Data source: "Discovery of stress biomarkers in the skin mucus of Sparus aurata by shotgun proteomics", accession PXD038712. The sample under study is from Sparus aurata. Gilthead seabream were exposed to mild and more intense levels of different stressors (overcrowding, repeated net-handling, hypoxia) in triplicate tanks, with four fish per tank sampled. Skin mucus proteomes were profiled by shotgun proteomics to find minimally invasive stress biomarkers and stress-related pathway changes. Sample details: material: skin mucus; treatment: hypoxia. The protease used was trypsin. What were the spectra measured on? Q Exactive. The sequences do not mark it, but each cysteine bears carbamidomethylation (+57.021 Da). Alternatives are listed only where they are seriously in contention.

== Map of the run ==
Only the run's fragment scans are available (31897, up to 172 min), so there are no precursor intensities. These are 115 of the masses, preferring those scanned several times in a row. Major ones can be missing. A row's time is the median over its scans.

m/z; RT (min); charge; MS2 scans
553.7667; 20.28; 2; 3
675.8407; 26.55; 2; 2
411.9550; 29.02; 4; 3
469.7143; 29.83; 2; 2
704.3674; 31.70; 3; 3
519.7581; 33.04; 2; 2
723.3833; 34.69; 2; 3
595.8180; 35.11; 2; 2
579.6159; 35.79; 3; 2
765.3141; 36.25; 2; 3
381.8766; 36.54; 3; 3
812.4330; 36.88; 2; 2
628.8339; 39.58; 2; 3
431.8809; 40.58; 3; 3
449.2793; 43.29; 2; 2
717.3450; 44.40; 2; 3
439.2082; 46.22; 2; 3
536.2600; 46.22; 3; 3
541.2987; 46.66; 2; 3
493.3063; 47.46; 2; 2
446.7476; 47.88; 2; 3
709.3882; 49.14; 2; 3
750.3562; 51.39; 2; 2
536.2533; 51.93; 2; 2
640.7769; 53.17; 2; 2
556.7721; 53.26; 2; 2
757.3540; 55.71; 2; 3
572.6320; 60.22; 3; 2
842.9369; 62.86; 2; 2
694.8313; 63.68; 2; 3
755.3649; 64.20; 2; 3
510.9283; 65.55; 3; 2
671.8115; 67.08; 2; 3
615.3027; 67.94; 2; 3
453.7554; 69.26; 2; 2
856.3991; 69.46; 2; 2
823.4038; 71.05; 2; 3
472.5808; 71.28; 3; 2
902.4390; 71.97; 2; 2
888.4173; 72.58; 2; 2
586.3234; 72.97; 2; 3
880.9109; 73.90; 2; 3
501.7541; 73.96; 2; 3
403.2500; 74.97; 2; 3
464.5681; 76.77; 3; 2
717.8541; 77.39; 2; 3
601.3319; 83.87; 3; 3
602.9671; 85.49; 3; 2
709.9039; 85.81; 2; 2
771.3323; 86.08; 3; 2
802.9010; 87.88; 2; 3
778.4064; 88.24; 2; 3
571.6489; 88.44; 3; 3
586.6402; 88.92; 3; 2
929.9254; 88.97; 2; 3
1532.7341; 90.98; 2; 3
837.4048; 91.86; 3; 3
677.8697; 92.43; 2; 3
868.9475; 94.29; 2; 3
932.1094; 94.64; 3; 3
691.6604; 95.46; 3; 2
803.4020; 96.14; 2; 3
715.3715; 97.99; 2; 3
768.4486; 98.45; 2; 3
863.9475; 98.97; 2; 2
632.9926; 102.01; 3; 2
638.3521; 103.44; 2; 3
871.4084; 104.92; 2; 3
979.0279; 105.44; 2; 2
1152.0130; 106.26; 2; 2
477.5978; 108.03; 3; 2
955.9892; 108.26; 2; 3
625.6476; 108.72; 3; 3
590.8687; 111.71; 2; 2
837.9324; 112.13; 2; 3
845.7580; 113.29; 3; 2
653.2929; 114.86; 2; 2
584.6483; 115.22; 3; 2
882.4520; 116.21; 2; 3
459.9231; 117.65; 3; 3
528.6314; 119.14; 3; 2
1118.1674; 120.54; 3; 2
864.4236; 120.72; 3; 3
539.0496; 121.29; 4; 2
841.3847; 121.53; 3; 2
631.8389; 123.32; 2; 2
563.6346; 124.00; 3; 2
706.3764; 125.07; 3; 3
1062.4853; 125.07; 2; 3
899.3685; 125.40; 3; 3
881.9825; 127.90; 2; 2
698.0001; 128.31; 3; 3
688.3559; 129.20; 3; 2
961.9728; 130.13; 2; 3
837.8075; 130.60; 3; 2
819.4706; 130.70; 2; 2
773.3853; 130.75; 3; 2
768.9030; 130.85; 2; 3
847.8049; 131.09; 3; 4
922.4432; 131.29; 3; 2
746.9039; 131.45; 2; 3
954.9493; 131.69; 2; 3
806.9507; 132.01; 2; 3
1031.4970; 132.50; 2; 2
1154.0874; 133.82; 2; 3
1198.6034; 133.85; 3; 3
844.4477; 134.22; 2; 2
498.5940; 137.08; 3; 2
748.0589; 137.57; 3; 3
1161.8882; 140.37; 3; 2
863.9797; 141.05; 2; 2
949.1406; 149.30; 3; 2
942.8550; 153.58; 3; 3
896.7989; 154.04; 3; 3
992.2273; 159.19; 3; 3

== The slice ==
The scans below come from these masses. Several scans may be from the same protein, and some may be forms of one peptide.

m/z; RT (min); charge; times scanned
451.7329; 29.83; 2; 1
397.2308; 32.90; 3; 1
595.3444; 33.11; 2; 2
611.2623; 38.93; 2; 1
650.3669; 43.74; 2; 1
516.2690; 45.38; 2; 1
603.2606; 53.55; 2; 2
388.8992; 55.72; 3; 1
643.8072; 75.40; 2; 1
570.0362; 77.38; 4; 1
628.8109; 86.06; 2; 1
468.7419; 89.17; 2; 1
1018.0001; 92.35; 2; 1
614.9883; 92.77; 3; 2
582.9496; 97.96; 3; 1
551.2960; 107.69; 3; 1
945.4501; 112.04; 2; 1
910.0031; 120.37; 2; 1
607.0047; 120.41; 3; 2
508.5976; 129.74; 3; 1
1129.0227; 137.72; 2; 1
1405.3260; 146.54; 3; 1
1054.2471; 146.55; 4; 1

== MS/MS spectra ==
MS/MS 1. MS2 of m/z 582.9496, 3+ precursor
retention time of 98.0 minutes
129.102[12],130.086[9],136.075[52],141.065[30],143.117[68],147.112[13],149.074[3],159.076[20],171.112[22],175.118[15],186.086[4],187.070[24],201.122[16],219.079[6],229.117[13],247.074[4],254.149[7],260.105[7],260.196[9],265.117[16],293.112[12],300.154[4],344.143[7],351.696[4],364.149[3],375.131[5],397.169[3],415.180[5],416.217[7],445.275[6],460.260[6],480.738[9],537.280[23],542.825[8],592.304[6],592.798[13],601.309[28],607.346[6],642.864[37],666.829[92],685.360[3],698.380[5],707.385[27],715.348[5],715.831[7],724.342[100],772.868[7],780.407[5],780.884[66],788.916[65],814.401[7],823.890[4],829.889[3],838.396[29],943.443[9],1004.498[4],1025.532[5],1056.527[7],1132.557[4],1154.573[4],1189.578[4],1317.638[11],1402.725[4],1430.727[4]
Annotated peaks: 159.08: a2, 175.12: y1, 187.07: b2, 201.12: internal-DL-CO, 219.08: internal-DM-CO, 229.12: internal-DL, 247.07: internal-DM, 260.11: internal-MQ, 300.15: b3, 344.14: internal-DLD, 351.70: y5++, 375.13: internal-DMQ, 397.17: b4-H2O, 415.18: b4, 416.22: y6++, 460.26: y3, 480.74: y7++, 537.28: y8++, 592.30: y9-H2O++, 592.80: y9-NH3++, 601.31: y9++, 666.83: y10++, 685.36: y5-NH3, 715.83: y11-NH3++, 724.34: y11++, 780.88: y12++, 814.40: y6-NH3, 829.89: y13-NH3++, 838.40: y13++, 943.44: y7-NH3, 1056.53: y8-NH3
First choice: ADLDMQLEELERER
Confidence: 0.99
Source protein: Periplakin (PPL, A0A671V0I1)

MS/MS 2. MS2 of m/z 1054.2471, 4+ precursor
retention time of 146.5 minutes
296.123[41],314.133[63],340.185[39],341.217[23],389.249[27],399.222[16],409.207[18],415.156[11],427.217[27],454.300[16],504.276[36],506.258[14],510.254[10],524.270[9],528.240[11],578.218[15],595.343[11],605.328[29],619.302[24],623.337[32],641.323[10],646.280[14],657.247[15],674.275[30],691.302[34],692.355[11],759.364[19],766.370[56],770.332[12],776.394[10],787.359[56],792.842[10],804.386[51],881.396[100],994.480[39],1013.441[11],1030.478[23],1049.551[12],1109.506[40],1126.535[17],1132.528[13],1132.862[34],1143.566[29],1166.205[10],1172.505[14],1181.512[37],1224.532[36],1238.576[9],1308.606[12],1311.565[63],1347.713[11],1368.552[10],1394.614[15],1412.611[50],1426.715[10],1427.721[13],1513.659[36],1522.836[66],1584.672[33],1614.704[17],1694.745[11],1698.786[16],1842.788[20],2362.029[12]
Annotated peaks: 296.12: internal-PDT-H2O, 314.13: internal-PDT, 340.19: internal-LPE, 389.25: y3, 399.22: internal-LPTS, 415.16: internal-DNNA, 427.22: internal-ELPS, 504.28: y4, 524.27: internal-PELPS, 619.30: y5, 623.34: internal-PELPSV, 674.28: b6-NH3, 691.30: b6, 766.37: y6, 776.39: a7, 787.36: b7-NH3, 804.39: b7, 881.40: y7, 994.48: y8, 1030.48: b9, 1109.51: y9, 1126.54: b10-NH3, 1143.57: b10, 1172.51: y22-H2O++, 1181.51: y22++, 1224.53: y10, 1311.57: y11, 1394.61: y26++, 1412.61: y12, 1426.72: b13, 1427.72: b13 M+1, 1513.66: y13, 1614.70: y14, 1842.79: y17, 2362.03: y22
First choice: IYDNNALPELPSVPDTLPTSSFGGNTTTSDDIDFDDLTR
Confidence: 0.99
Source protein: IST1 homolog (IST1, A0A671TQV3)

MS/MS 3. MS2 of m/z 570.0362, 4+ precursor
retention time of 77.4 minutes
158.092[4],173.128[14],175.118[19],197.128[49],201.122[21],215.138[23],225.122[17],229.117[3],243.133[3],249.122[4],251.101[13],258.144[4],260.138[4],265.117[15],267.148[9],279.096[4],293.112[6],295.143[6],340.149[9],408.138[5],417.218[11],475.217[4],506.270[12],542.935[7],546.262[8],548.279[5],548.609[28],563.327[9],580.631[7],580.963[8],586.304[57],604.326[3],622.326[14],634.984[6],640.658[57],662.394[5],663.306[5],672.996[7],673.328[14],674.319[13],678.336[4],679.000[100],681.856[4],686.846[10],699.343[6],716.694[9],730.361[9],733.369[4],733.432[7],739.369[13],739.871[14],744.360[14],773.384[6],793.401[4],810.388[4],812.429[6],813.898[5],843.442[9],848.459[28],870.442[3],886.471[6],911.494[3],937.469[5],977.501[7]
Annotated peaks: 158.09: y1-NH3, 175.12: y1, 201.12: internal-LD-CO, 215.14: a2, 225.12: b2-H2O, 229.12: internal-LD, 243.13: b2, 251.10: internal-DY-CO, 279.10: internal-DY, 340.15: b3-H2O, 417.22: y3, 546.26: y4, 548.28: internal-DYIR, 548.61: y13+++, 586.30: y14+++, 622.33: y10++, 640.66: y15+++, 674.32: y5, 678.34: y11-NH3++, 679.00: y16+++, 686.85: y11++, 716.69: y17+++, 744.36: y12++, 773.38: y6, 793.40: b13-H2O++, 813.90: y13-NH3++, 870.44: y14-NH3++, 886.47: y7
First choice: ELDYIRDESNRLVQENQR
Confidence: 0.99
Source protein: Periplakin (PPL, A0A671V0I1)

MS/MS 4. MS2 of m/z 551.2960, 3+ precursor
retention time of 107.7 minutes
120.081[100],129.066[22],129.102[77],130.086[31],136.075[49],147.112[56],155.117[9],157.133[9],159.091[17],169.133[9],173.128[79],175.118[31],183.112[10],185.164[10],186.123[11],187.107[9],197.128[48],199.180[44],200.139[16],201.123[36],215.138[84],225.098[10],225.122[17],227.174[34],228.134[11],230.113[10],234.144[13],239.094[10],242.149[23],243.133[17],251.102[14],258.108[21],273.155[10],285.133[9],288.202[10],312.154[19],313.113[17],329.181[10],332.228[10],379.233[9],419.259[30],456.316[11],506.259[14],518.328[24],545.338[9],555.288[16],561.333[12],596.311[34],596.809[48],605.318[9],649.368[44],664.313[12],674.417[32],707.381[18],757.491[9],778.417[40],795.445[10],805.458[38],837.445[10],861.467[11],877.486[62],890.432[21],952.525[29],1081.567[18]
Annotated peaks: 120.08: imm(F), 129.10: y1-H2O, 130.09: y1-NH3, 147.11: y1, 215.14: a2, 225.12: b2-H2O, 243.13: b2, 273.16: internal-SGK, 312.15: b3-H2O, 329.18: internal-SIQ, 332.23: y3, 419.26: y4, 518.33: y5, 596.31: y11-H2O++, 596.81: y11-H2O++ M+1, 605.32: y11++, 649.37: y6, 805.46: y8, 952.53: y9, 1081.57: y10
First choice: EISIQEFGVMVSGKK
Confidence: 0.99
Source protein: Periplakin (PPL, A0A671V0I1)

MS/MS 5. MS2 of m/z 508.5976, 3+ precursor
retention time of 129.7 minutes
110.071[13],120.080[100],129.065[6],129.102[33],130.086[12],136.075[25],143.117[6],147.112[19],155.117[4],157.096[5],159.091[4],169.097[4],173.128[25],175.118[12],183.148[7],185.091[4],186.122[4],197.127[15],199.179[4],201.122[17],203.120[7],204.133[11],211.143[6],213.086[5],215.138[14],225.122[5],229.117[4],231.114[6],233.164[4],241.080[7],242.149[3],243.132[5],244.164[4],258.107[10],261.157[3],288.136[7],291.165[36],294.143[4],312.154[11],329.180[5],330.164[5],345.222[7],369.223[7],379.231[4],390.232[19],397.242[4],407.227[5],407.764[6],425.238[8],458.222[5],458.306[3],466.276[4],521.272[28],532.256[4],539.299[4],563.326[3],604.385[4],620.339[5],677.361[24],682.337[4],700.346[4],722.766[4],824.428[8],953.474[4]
Relative to scan 4, the neutral mass is about 128.10 Da lighter. Recurring here: scan 4's b2 and y1. Moved by the same mass: scan 4's y3 to 204.13 (y2 here), y4 to 291.17 (y3 here), y5 to 390.23 (y4 here), y6 to 521.27 (y5 here), y8 to 677.36 (y7 here).
Annotated peaks: 120.08: imm(F), 129.10: y1-H2O, 130.09: y1-NH3, 147.11: y1, 157.10: internal-GV, 173.13: internal-IS-CO, 186.12: y2-H2O, 201.12: internal-IS, 203.12: internal-VM-CO, 204.13: y2, 215.14: a2, 225.12: b2-H2O, 231.11: internal-VM, 242.15: internal-IQ, 243.13: b2, 258.11: internal-QE, 288.14: internal-GVM, 291.17: y3, 312.15: b3-H2O, 329.18: internal-SIQ, 330.16: b3, 390.23: y4, 425.24: b4-H2O, 458.22: internal-SIQE, 521.27: y5, 620.34: y6, 677.36: y7, 682.34: b6-H2O, 700.35: b6, 824.43: y8, 953.47: y9
First choice: EISIQEFGVMVSGK
Confidence: 0.99
Source protein: Periplakin (PPL, A0A671V0I1)

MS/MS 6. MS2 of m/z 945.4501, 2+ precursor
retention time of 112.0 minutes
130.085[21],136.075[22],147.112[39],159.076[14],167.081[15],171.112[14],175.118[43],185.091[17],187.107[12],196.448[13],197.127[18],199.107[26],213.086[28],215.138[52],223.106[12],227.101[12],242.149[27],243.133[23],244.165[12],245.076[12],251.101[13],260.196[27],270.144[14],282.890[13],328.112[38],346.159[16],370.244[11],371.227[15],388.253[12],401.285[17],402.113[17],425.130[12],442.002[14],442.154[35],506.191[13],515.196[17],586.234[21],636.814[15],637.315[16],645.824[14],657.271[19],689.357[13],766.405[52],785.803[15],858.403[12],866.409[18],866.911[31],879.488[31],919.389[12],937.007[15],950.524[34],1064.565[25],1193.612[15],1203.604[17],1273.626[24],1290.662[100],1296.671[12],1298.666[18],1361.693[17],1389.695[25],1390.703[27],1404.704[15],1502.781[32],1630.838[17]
Annotated peaks: 136.08: imm(Y), 159.08: b2, 175.12: y1, 328.11: internal-PDD, 401.29: y3, 442.15: internal-PDDN, 766.41: y6, 866.41: y15++, 866.91: y15++ M+1, 879.49: y7, 950.52: y8, 1064.57: y9, 1193.61: y10, 1273.63: y11-NH3, 1290.66: y11, 1404.70: y12
First choice: GTPDDNPENALSYDLIR
Confidence: 0.99
Source protein: Uncharacterized LOC115579805 (LOC115579805, A0A671X8I2)

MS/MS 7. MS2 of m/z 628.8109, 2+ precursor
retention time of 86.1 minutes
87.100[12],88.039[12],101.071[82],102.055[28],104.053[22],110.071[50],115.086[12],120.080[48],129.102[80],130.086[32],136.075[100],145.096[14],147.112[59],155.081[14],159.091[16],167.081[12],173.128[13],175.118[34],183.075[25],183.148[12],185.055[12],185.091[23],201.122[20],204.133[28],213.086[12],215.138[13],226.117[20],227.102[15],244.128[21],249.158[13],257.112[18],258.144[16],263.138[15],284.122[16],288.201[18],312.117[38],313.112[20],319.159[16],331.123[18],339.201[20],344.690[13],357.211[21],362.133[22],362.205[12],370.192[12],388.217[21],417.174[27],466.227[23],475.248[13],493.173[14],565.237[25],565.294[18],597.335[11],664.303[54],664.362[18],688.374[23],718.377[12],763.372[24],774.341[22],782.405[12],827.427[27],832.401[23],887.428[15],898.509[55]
Annotated peaks: 88.04: a1, 101.07: imm(Q), 120.08: imm(F), 129.10: y1-H2O, 130.09: y1-NH3, 136.08: imm(Y), 147.11: y1, 185.06: b2-H2O, 204.13: y2, 313.11: b3-H2O, 319.16: y3, 331.12: b3, 362.21: internal-VYV, 466.23: y4, 565.29: y5, 664.36: y6, 827.43: y7
First choice: DSQVYVVFDGK
Confidence: 0.99
Source protein: Junctional adhesion molecule A (f11r.1, A0A671YGY1)

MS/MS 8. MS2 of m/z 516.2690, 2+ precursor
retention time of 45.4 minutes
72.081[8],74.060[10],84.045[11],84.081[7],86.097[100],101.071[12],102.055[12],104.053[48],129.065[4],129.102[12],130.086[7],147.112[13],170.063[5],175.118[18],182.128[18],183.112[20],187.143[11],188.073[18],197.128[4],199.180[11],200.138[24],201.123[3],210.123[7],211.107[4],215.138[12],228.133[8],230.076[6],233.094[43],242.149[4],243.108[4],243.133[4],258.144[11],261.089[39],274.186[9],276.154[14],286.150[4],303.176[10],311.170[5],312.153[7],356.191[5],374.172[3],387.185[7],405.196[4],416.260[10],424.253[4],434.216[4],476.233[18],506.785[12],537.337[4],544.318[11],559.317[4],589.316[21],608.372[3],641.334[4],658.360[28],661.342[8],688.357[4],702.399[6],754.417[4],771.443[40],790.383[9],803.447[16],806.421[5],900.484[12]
Annotated peaks: 84.05: imm(E-H2O), 86.10: imm(L/I), 101.07: imm(Q), 102.06: imm(E), 104.05: imm(M), 175.12: y1, 215.14: internal-EL-CO, 233.09: a2, 242.15: internal-QL, 243.11: internal-NQ, 243.13: internal-EL, 261.09: b2, 286.15: y2-NH3, 303.18: y2, 356.19: internal-LNQ, 374.17: b3, 416.26: y3, 544.32: y4, 641.33: y5-NH3, 658.36: y5, 754.42: y6-NH3, 771.44: y6, 900.48: y7
First choice: MELNQLQR
Confidence: 0.99
Source protein: Periplakin (PPL, A0A671V0I1)
Likely co-fragmented peptide: QVTLLAEEK/2 at m/z 515.79, with 147.11: y1, 228.13: b2, 276.15: y2, 405.20: y3, 476.23: y4, 589.32: y5, 702.40: y6, 803.45: y7

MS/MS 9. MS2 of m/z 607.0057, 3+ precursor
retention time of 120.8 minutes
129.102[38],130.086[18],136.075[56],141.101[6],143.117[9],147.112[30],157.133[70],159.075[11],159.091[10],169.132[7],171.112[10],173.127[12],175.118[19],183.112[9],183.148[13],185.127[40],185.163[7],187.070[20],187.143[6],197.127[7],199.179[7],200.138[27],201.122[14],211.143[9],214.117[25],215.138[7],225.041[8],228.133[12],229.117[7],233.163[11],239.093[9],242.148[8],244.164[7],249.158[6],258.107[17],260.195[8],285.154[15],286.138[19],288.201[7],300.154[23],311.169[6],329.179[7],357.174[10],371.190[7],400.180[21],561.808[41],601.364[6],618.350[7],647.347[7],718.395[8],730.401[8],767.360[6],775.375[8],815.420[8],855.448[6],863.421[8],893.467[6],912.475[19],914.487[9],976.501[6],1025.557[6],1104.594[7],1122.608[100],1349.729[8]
Annotated peaks: 129.10: y1-H2O, 130.09: y1-NH3, 143.12: internal-AV-CO, 147.11: y1, 157.13: a2, 159.08: internal-AD-CO, 171.11: internal-AV, 173.13: internal-SL-CO, 183.11: internal-SL-H2O, 183.15: internal-IP-CO, 185.13: b2, 187.07: internal-AD, 200.14: internal-NI-CO, 201.12: internal-SL, 211.14: internal-IP, 214.12: internal-VN, 228.13: internal-NI, 258.11: internal-ADA, 260.20: y2, 285.15: internal-AVN, 286.14: internal-DAV, 300.15: b3, 357.17: internal-ADAV, 371.19: b4, 400.18: internal-DAVN, 561.81: y10++, 618.35: y11++, 647.35: internal-PLGHLE, 718.40: y6, 855.45: y7, 912.48: y8, 1025.56: y9, 1104.59: y10-H2O, 1122.61: y10, 1349.73: y12
First choice: IADAVNIPLGHLEESLK
Confidence: 0.99
Source protein: Thiosulfate:glutathione sulfurtransferase-like (si:ch211-161h7.8, A0A671W8U0)

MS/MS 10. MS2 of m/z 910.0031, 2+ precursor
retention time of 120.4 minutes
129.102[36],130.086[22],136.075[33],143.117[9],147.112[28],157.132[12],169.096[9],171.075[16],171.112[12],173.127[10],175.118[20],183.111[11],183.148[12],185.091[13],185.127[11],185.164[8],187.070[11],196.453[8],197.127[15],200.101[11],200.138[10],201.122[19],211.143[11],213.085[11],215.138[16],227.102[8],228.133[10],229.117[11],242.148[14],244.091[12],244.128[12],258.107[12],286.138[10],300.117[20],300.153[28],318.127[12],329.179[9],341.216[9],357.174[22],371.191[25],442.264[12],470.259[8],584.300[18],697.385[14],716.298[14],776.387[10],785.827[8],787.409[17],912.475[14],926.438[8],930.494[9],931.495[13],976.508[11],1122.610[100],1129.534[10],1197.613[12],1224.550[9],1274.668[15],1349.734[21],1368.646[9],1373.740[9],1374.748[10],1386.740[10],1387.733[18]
Same neutral mass as scan 9, in a different charge state and at about the same time. Shared peaks include scan 9's b2, b3, b4, y1, y8, y10 and y12.
Annotated peaks: 129.10: y1-H2O, 130.09: y1-NH3, 147.11: y1, 157.13: a2, 185.13: b2, 258.11: internal-ADA, 286.14: internal-DAV, 300.15: b3, 357.17: internal-ADAV, 371.19: b4, 442.26: a5, 470.26: b5, 584.30: b6, 697.39: b7, 912.48: y8, 1122.61: y10, 1349.73: y12
First choice: IADAVNIPLGHLEESLK
Confidence: 0.99
Source protein: Thiosulfate:glutathione sulfurtransferase-like (si:ch211-161h7.8, A0A671W8U0)

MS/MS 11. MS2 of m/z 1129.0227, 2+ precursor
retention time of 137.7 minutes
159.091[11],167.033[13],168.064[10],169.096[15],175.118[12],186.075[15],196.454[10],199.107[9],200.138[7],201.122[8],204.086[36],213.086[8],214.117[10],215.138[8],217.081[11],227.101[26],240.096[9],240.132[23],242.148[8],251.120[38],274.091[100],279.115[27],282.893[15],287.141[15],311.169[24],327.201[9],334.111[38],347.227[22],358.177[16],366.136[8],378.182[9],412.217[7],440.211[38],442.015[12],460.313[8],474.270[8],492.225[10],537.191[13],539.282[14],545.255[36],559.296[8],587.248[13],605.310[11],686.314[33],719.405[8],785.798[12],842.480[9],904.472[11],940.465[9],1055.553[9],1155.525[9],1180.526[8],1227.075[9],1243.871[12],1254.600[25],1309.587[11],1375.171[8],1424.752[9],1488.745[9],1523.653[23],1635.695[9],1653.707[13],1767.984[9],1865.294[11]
Annotated peaks: 159.09: imm(W), 251.12: a2, 279.12: b2, 347.23: y3, 378.18: b3, 460.31: y4, 492.23: b4, 605.31: b5, 904.47: y7, 1523.65: y12
First choice: MFVNLQSQECDWEEITVK via the M+1 peak
Confidence: 0.90
Source protein: Periplakin (PPL, A0A671V0I1)

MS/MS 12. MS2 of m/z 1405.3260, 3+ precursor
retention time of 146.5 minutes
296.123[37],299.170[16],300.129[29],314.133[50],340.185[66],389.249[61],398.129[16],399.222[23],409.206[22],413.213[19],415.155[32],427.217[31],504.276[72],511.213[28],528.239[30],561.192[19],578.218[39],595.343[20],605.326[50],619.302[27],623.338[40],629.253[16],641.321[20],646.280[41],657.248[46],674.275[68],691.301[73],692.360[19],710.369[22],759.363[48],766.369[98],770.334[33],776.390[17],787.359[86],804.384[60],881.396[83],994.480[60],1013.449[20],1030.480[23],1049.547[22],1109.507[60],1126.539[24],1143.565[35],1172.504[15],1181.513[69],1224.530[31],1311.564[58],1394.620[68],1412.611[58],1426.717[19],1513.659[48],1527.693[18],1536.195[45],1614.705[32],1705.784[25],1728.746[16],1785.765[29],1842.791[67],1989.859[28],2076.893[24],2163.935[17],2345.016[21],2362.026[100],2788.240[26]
Same neutral mass as scan 2, in a different charge state and at about the same time. Shared peaks include that scan's y11, y12, y13, y14, y17, y22, y22++ and y26++.
Annotated peaks: 296.12: internal-PDT-H2O, 299.17: internal-NAL, 300.13: internal-NNA, 314.13: internal-PDT, 340.19: internal-LPE, 389.25: y3, 399.22: internal-LPTS, 413.21: internal-NNAL, 415.16: internal-DNNA, 427.22: internal-ELPS, 504.28: y4, 619.30: y5, 623.34: internal-PELPSV, 674.28: b6-NH3, 691.30: b6, 766.37: y6, 776.39: a7, 787.36: b7-NH3, 804.38: b7, 881.40: y7, 994.48: y8, 1013.45: b9-NH3, 1030.48: b9, 1109.51: y9, 1126.54: b10-NH3, 1143.57: b10, 1172.50: y22-H2O++, 1181.51: y22++, 1224.53: y10, 1311.56: y11, 1394.62: y26++, 1412.61: y12, 1426.72: b13, 1513.66: y13, 1527.69: y29-NH3++, 1536.20: y29++, 1614.71: y14, 1705.78: y32++, 1728.75: y15, 1785.77: y16, 1842.79: y17, 1989.86: y18, 2076.89: y19, 2163.94: y20, 2362.03: y22, 2788.24: y26
First choice: IYDNNALPELPSVPDTLPTSSFGGNTTTSDDIDFDDLTR
Confidence: 0.99
Source protein: IST1 homolog (IST1, A0A671TQV3)

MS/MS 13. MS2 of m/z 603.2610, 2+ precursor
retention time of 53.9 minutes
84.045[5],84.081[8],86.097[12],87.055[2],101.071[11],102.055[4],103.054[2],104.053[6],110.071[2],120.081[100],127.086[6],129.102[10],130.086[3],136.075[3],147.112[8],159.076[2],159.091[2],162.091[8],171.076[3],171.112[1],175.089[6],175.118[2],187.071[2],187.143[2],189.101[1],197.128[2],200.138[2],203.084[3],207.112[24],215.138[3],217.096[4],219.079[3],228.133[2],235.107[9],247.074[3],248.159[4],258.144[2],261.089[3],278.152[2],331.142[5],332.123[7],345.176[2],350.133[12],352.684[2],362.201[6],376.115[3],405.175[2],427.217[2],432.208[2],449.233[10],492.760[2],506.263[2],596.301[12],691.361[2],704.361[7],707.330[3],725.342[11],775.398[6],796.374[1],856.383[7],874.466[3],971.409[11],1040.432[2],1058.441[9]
Annotated peaks: 84.05: imm(E-H2O), 84.08: imm(K-NH3), 87.06: imm(N), 102.06: imm(E), 104.05: imm(M), 120.08: imm(F), 129.10: y1-H2O, 130.09: y1-NH3, 147.11: y1, 207.11: a2, 217.10: b2-H2O, 219.08: internal-DM-CO, 235.11: b2, 247.07: internal-DM, 248.16: y2, 261.09: internal-ME, 332.12: b3-H2O, 345.18: y3-NH3, 350.13: b3, 362.20: y3, 376.12: internal-DME, 432.21: y4-NH3, 449.23: y4, 596.30: y5, 707.33: y6-H2O, 725.34: y6, 856.38: y7, 971.41: y8, 1040.43: y9-H2O, 1058.44: y9
First choice: FSDMEFSNTK
Confidence: 0.99
Source protein: Periplakin (PPL, A0A671V0I1)

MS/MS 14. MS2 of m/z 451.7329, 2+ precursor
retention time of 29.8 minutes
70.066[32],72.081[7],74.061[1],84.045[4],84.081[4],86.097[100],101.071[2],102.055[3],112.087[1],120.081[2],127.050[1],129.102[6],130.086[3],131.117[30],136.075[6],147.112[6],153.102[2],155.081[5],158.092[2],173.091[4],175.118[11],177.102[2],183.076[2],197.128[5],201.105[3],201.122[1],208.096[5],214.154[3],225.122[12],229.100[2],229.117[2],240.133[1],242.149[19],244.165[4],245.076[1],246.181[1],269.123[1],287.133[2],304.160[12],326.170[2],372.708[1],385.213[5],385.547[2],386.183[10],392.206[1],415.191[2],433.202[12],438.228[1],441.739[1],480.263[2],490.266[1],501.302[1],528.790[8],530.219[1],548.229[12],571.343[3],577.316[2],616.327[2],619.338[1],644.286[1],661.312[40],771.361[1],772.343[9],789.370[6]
Annotated peaks: 84.05: imm(E-H2O), 86.10: imm(L/I), 101.07: imm(Q), 102.06: imm(E), 112.09: imm(R-NH3), 158.09: y1-NH3, 175.12: y1, 201.12: internal-LD-CO, 214.15: a2, 225.12: b2-NH3, 229.12: internal-LD, 242.15: b2, 245.08: internal-DE, 287.13: y2-NH3, 304.16: y2, 386.18: y6-H2O++, 415.19: y3-H2O, 433.20: y3, 530.22: y4-H2O, 548.23: y4, 644.29: y5-NH3, 661.31: y5, 771.36: y6-H2O, 772.34: y6-NH3, 789.37: y6
First choice: LQLDEER
Confidence: 0.99
Source protein: Periplakin (PPL, A0A671V0I1)

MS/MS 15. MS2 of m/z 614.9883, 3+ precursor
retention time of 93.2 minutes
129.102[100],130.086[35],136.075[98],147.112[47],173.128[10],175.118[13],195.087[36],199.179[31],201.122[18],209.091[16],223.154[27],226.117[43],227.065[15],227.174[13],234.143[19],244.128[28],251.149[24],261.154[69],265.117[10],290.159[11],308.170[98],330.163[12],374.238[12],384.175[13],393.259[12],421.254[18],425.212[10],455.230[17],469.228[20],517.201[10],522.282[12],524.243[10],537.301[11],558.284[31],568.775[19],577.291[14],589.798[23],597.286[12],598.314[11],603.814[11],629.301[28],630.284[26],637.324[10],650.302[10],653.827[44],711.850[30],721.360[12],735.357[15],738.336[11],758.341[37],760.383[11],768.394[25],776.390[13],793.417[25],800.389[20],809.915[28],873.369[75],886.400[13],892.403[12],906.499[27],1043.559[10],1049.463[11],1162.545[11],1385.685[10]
Annotated peaks: 129.10: y1-H2O, 130.09: y1-NH3, 136.08: imm(Y), 147.11: y1, 173.13: internal-IS-CO, 195.09: internal-GH, 201.12: internal-IS, 223.15: internal-HI-CO, 244.13: y2-NH3, 251.15: internal-HI, 261.15: y2, 290.16: b3-H2O, 308.17: b3, 330.16: internal-ISE, 374.24: y3, 393.26: a4, 421.25: b4, 469.23: b8++, 517.20: internal-SEYH, 522.28: y8++, 537.30: y4, 558.28: y13+++, 577.29: y14+++, 589.80: b10++, 603.81: y9++, 637.32: b6, 653.83: b11++, 711.85: y11++, 735.36: b12++, 768.39: y12++, 776.39: y6-NH3, 793.42: y6, 800.39: b7, 906.50: y7, 1043.56: y8
First choice: LGHISEYHLQQYINK
Confidence: 0.99
Source protein: Periplakin (PPL, A0A671V0I1)

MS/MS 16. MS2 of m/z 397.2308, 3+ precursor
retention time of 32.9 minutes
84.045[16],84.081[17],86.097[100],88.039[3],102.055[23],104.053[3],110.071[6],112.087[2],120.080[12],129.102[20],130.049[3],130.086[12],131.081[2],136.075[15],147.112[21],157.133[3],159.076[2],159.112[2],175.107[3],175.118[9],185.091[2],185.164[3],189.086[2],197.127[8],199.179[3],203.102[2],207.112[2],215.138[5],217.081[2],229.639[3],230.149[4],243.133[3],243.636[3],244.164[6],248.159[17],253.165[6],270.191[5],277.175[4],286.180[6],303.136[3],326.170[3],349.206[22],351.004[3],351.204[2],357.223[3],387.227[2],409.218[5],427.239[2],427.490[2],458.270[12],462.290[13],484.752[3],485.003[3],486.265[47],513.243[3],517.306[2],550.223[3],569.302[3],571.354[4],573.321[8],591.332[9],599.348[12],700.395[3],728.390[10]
Annotated peaks: 84.05: imm(E-H2O), 84.08: imm(K-NH3), 86.10: imm(L/I), 102.06: imm(E), 112.09: imm(R-NH3), 129.10: y1-H2O, 130.09: y1-NH3, 147.11: y1, 175.11: y3++, 185.09: internal-TT-H2O, 189.09: internal-SE-CO, 197.13: internal-IT-H2O, 203.10: internal-TT, 215.14: internal-IT, 217.08: internal-SE, 230.15: y2-H2O, 243.13: internal-EI, 243.64: b4++, 248.16: y2, 253.17: b2-NH3, 270.19: b2, 349.21: y3, 357.22: b3, 458.27: a4, 462.29: y4, 486.27: b4, 571.35: a5, 573.32: y5-H2O, 591.33: y5, 599.35: b5, 700.40: a6, 728.39: b6
First choice: LRSEIEITTK
Confidence: 0.99
Source protein: Periplakin (PPL, A0A671V0I1)

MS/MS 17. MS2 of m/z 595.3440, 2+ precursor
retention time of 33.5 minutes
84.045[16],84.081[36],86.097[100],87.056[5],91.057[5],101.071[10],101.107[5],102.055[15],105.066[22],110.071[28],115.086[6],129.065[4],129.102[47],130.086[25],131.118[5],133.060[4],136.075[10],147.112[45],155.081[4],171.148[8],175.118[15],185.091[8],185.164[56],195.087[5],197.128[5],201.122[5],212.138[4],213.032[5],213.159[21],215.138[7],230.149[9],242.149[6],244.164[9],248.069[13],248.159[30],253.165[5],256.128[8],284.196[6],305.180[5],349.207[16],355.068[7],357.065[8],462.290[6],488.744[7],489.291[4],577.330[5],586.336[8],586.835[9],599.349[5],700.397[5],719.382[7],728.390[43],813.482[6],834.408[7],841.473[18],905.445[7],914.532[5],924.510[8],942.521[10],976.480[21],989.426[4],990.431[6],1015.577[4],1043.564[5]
The same neutral mass as scan 16, in a different charge state. The peaks in common include that scan's b5, b6, y1, y2, y3 and y4.
Annotated peaks: 84.05: imm(E-H2O), 84.08: imm(K-NH3), 86.10: imm(L/I), 101.11: imm(K), 102.06: imm(E), 129.10: y1-H2O, 130.09: y1-NH3, 147.11: y1, 197.13: internal-IT-H2O, 215.14: internal-IT, 230.15: y2-H2O, 248.16: y2, 253.17: b2-NH3, 349.21: y3, 462.29: y4, 586.34: precursor-H2O++, 586.84: precursor-H2O++ M+1, 599.35: b5, 700.40: a6, 728.39: b6, 813.48: a7, 841.47: b7, 914.53: a8, 924.51: b8-H2O, 942.52: b8, 1015.58: a9, 1043.56: b9
First choice: LRSEIEITTK
Confidence: 0.99
Source protein: Periplakin (PPL, A0A671V0I1)
Likely co-fragmented peptide: LVAADTEWRK/2 at m/z 594.82, with 213.16: b2, 284.20: b3, 489.29: y3, 719.38: y5, 834.41: y6, 905.45: y7, 976.48: y8

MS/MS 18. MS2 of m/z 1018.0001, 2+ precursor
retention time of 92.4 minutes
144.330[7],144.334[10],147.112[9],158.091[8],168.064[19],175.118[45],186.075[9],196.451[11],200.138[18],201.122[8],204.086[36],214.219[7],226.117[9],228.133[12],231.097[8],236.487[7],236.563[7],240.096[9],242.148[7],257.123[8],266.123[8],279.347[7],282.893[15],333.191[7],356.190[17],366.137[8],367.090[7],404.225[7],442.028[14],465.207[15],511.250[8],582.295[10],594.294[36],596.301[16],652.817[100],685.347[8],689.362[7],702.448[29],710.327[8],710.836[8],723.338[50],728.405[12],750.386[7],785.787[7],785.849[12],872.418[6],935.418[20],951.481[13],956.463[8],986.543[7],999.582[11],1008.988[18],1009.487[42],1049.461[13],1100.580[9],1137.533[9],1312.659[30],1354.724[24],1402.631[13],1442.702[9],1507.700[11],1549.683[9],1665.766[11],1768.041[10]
Annotated peaks: 158.09: y1-NH3, 175.12: y1, 200.14: a2, 228.13: b2, 242.15: internal-IQ, 257.12: internal-QAG, 356.19: b3, 594.29: y5, 652.82: y11++, 710.33: y12++, 723.34: y6, 935.42: y8, 986.54: b8, 1008.99: precursor-H2O++, 1009.49: precursor-NH3++, 1049.46: y9, 1100.58: b9, 1312.66: b11, 1402.63: y12-NH3, 1549.68: y13-NH3
First choice: NIQLFDVRNPDEYQAGR
Confidence: 0.99
Source protein: Thiosulfate:glutathione sulfurtransferase-like (si:ch211-161h7.8, A0A671W8U0)

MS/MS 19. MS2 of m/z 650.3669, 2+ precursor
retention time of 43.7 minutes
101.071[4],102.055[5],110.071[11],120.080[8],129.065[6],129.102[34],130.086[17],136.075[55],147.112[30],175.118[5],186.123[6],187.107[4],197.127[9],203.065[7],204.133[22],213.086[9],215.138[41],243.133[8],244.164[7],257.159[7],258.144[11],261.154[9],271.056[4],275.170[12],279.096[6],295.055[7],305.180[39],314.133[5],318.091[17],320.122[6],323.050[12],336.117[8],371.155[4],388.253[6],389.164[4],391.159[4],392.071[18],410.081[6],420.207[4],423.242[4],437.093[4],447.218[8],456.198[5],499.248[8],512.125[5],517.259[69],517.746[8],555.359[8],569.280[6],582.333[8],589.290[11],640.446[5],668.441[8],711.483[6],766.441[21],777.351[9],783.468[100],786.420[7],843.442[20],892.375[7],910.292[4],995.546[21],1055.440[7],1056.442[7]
Annotated peaks: 129.10: y1-H2O, 130.09: y1-NH3, 147.11: y1, 186.12: y2-H2O, 187.11: y2-NH3, 204.13: y2, 213.09: internal-DP, 305.18: y3, 314.13: internal-PDT, 371.16: internal-PDTG, 420.21: y4, 499.25: y5-H2O, 517.26: y5, 555.36: b5, 640.45: a6, 668.44: b6, 766.44: b7-NH3, 783.47: b7, 995.55: b9
First choice: RSIVVIDPDTGK
Confidence: 0.99
Source protein: Periplakin (PPL, A0A671V0I1)
Likely co-fragmented peptide: EIYDGMAAGENK/2 at m/z 649.29, with 243.13: b2, 261.15: y2, 447.22: y4, 589.29: y6, 777.35: y8, 892.38: y9, 1055.44: y10

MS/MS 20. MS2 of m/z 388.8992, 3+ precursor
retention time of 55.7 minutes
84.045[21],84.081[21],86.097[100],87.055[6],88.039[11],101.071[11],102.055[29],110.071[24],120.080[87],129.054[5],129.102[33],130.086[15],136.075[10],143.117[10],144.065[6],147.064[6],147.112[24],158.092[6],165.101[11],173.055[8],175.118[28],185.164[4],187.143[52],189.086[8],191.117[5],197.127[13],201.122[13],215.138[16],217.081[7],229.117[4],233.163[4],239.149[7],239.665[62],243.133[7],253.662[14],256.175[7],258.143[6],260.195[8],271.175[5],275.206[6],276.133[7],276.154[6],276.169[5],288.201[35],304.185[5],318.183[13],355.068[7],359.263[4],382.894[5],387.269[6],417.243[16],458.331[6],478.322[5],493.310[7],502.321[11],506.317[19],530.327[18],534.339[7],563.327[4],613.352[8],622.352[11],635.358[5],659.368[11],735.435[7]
Annotated peaks: 84.05: imm(E-H2O), 86.10: imm(L/I), 102.06: imm(E), 110.07: imm(H), 120.08: b2-NH3++, 158.09: y1-NH3, 175.12: y1, 215.14: internal-EL-CO, 239.15: b2-NH3, 243.13: internal-EL, 253.66: b4++, 256.18: b2, 271.18: y2-NH3, 288.20: y2, 318.18: b5++, 382.89: precursor-H2O+++, 417.24: y3, 478.32: a4, 506.32: b4, 530.33: y4, 635.36: b5, 659.37: y5
First choice: VRLHELEIR
Confidence: 0.99
Source protein: Periplakin (PPL, A0A671V0I1)

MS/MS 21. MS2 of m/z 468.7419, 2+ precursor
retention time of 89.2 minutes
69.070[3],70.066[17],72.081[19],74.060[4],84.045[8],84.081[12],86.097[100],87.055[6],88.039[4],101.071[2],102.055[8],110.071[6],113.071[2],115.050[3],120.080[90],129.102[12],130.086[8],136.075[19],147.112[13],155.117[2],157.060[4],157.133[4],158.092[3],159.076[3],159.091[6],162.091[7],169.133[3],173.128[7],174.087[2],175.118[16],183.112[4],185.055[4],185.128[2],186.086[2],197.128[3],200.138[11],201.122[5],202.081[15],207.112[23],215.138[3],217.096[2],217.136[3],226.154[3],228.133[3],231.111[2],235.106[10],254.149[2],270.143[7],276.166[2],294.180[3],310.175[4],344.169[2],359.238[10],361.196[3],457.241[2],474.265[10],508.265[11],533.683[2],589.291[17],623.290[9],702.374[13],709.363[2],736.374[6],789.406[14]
Annotated peaks: 86.10: imm(L/I), 88.04: imm(D), 120.08: imm(F), 157.13: internal-AL-CO, 158.09: y1-NH3, 173.13: internal-SI-CO, 175.12: y1, 183.11: internal-SI-H2O, 185.13: internal-AL, 201.12: internal-SI, 207.11: a2, 217.10: b2-H2O, 235.11: b2, 359.24: y3, 457.24: y4-NH3, 474.27: y4, 589.29: y5, 702.37: y6, 789.41: y7
First choice: FSIDDALR
Confidence: 0.99
Source protein: Periplakin (PPL, A0A671V0I1)

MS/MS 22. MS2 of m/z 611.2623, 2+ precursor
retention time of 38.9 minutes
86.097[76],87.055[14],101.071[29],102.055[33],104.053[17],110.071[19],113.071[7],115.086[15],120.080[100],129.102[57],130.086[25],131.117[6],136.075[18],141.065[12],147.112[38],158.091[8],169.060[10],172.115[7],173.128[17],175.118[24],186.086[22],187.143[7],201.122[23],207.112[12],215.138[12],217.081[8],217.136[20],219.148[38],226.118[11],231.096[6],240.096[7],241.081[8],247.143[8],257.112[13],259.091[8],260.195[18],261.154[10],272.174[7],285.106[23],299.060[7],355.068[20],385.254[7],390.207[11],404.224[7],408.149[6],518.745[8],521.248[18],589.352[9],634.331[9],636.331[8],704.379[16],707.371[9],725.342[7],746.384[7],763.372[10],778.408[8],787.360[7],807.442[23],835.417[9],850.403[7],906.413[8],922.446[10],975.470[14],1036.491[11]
Annotated peaks: 87.06: imm(N), 102.06: imm(E), 104.05: imm(M), 120.08: imm(F), 129.10: y1-H2O, 130.09: y1-NH3, 147.11: y1, 207.11: a2, 725.34: y6
First choice: FSDM[+15.9949]EFSNTK
Confidence: 0.60
Source protein: Periplakin (PPL, A0A671V0I1), if the peptide is right

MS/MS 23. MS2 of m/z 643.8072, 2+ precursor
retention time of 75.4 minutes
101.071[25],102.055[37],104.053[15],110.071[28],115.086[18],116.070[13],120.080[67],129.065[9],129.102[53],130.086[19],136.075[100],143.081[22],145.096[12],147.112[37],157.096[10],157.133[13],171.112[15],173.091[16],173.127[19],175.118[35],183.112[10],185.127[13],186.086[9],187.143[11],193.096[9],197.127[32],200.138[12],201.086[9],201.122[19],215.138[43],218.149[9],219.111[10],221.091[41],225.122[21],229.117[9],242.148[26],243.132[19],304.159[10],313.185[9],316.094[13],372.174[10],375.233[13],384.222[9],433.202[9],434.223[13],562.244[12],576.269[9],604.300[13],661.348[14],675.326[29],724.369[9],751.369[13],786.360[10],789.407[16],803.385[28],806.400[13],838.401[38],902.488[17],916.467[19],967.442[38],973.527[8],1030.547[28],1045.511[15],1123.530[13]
Annotated peaks: 102.06: imm(E), 120.08: imm(F), 136.08: imm(Y), 175.12: y1, 193.10: a2, 221.09: b2, 375.23: y3, 604.30: y5, 751.37: y6, 838.40: y7, 967.44: y8, 1123.53: y10
First choice: YGVESFNDSLR
Confidence: 0.99
Source protein: Dehydrogenase/reductase (SDR family) member 9 (DHRS9, A0A671TML1)
Likely co-fragmented peptide: ELEIQLEEER/2 at m/z 644.33, with 243.13: b2, 304.16: y2, 372.17: b3, 433.20: y3, 562.24: y4, 675.33: y5, 803.39: y6, 916.47: y7, 1045.51: y8

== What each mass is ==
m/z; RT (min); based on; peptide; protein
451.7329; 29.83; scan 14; LQLDEER; PPL
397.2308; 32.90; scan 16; LRSEIEITTK; PPL
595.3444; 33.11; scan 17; LRSEIEITTK; PPL
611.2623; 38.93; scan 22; FSDM[+15.9949]EFSNTK (uncertain); PPL, if the peptide is right
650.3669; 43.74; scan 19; RSIVVIDPDTGK; PPL
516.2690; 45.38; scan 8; MELNQLQR; PPL
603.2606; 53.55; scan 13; FSDMEFSNTK; PPL
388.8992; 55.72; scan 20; VRLHELEIR; PPL
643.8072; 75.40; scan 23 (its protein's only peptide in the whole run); YGVESFNDSLR; DHRS9 (rests on one peptide)
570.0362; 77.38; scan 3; ELDYIRDESNRLVQENQR; PPL
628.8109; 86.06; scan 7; DSQVYVVFDGK; f11r.1
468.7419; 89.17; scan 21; FSIDDALR; PPL
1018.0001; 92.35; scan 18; NIQLFDVRNPDEYQAGR; si:ch211-161h7.8
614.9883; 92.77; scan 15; LGHISEYHLQQYINK; PPL
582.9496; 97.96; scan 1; ADLDMQLEELERER; PPL
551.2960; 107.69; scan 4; EISIQEFGVMVSGKK; PPL
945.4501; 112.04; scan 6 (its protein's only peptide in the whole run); GTPDDNPENALSYDLIR; Uncharacterized LOC115579805 (A0A671X8I2) (rests on one peptide)
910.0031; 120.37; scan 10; IADAVNIPLGHLEESLK; si:ch211-161h7.8
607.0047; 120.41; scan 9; IADAVNIPLGHLEESLK; si:ch211-161h7.8
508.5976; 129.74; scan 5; EISIQEFGVMVSGK; PPL
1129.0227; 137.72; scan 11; MFVNLQSQECDWEEITVK via the M+1 peak; PPL
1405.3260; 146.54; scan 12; IYDNNALPELPSVPDTLPTSSFGGNTTTSDDIDFDDLTR; IST1
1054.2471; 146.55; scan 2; IYDNNALPELPSVPDTLPTSSFGGNTTTSDDIDFDDLTR; IST1

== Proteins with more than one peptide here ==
- Scans 1, 3, 4, 5, 8, 11, 13, 14, 15, 16, 17, 19, 20 and 21: 13 peptides of Periplakin (PPL, A0A671V0I1). These scans cover residues 1388-1395, 1398-1411, 1426-1434, 1465-1471, 1546-1555, 1559-1576, 1584-1593, 1658-1669, 1686-1703 and 1721-1758 of its 1758 residues. Scan 22 may belong here too.
- Scans 9, 10 and 18: 2 peptides of Thiosulfate:glutathione sulfurtransferase-like (si:ch211-161h7.8, A0A671W8U0). These scans cover residues 76-109 of its 172 residues.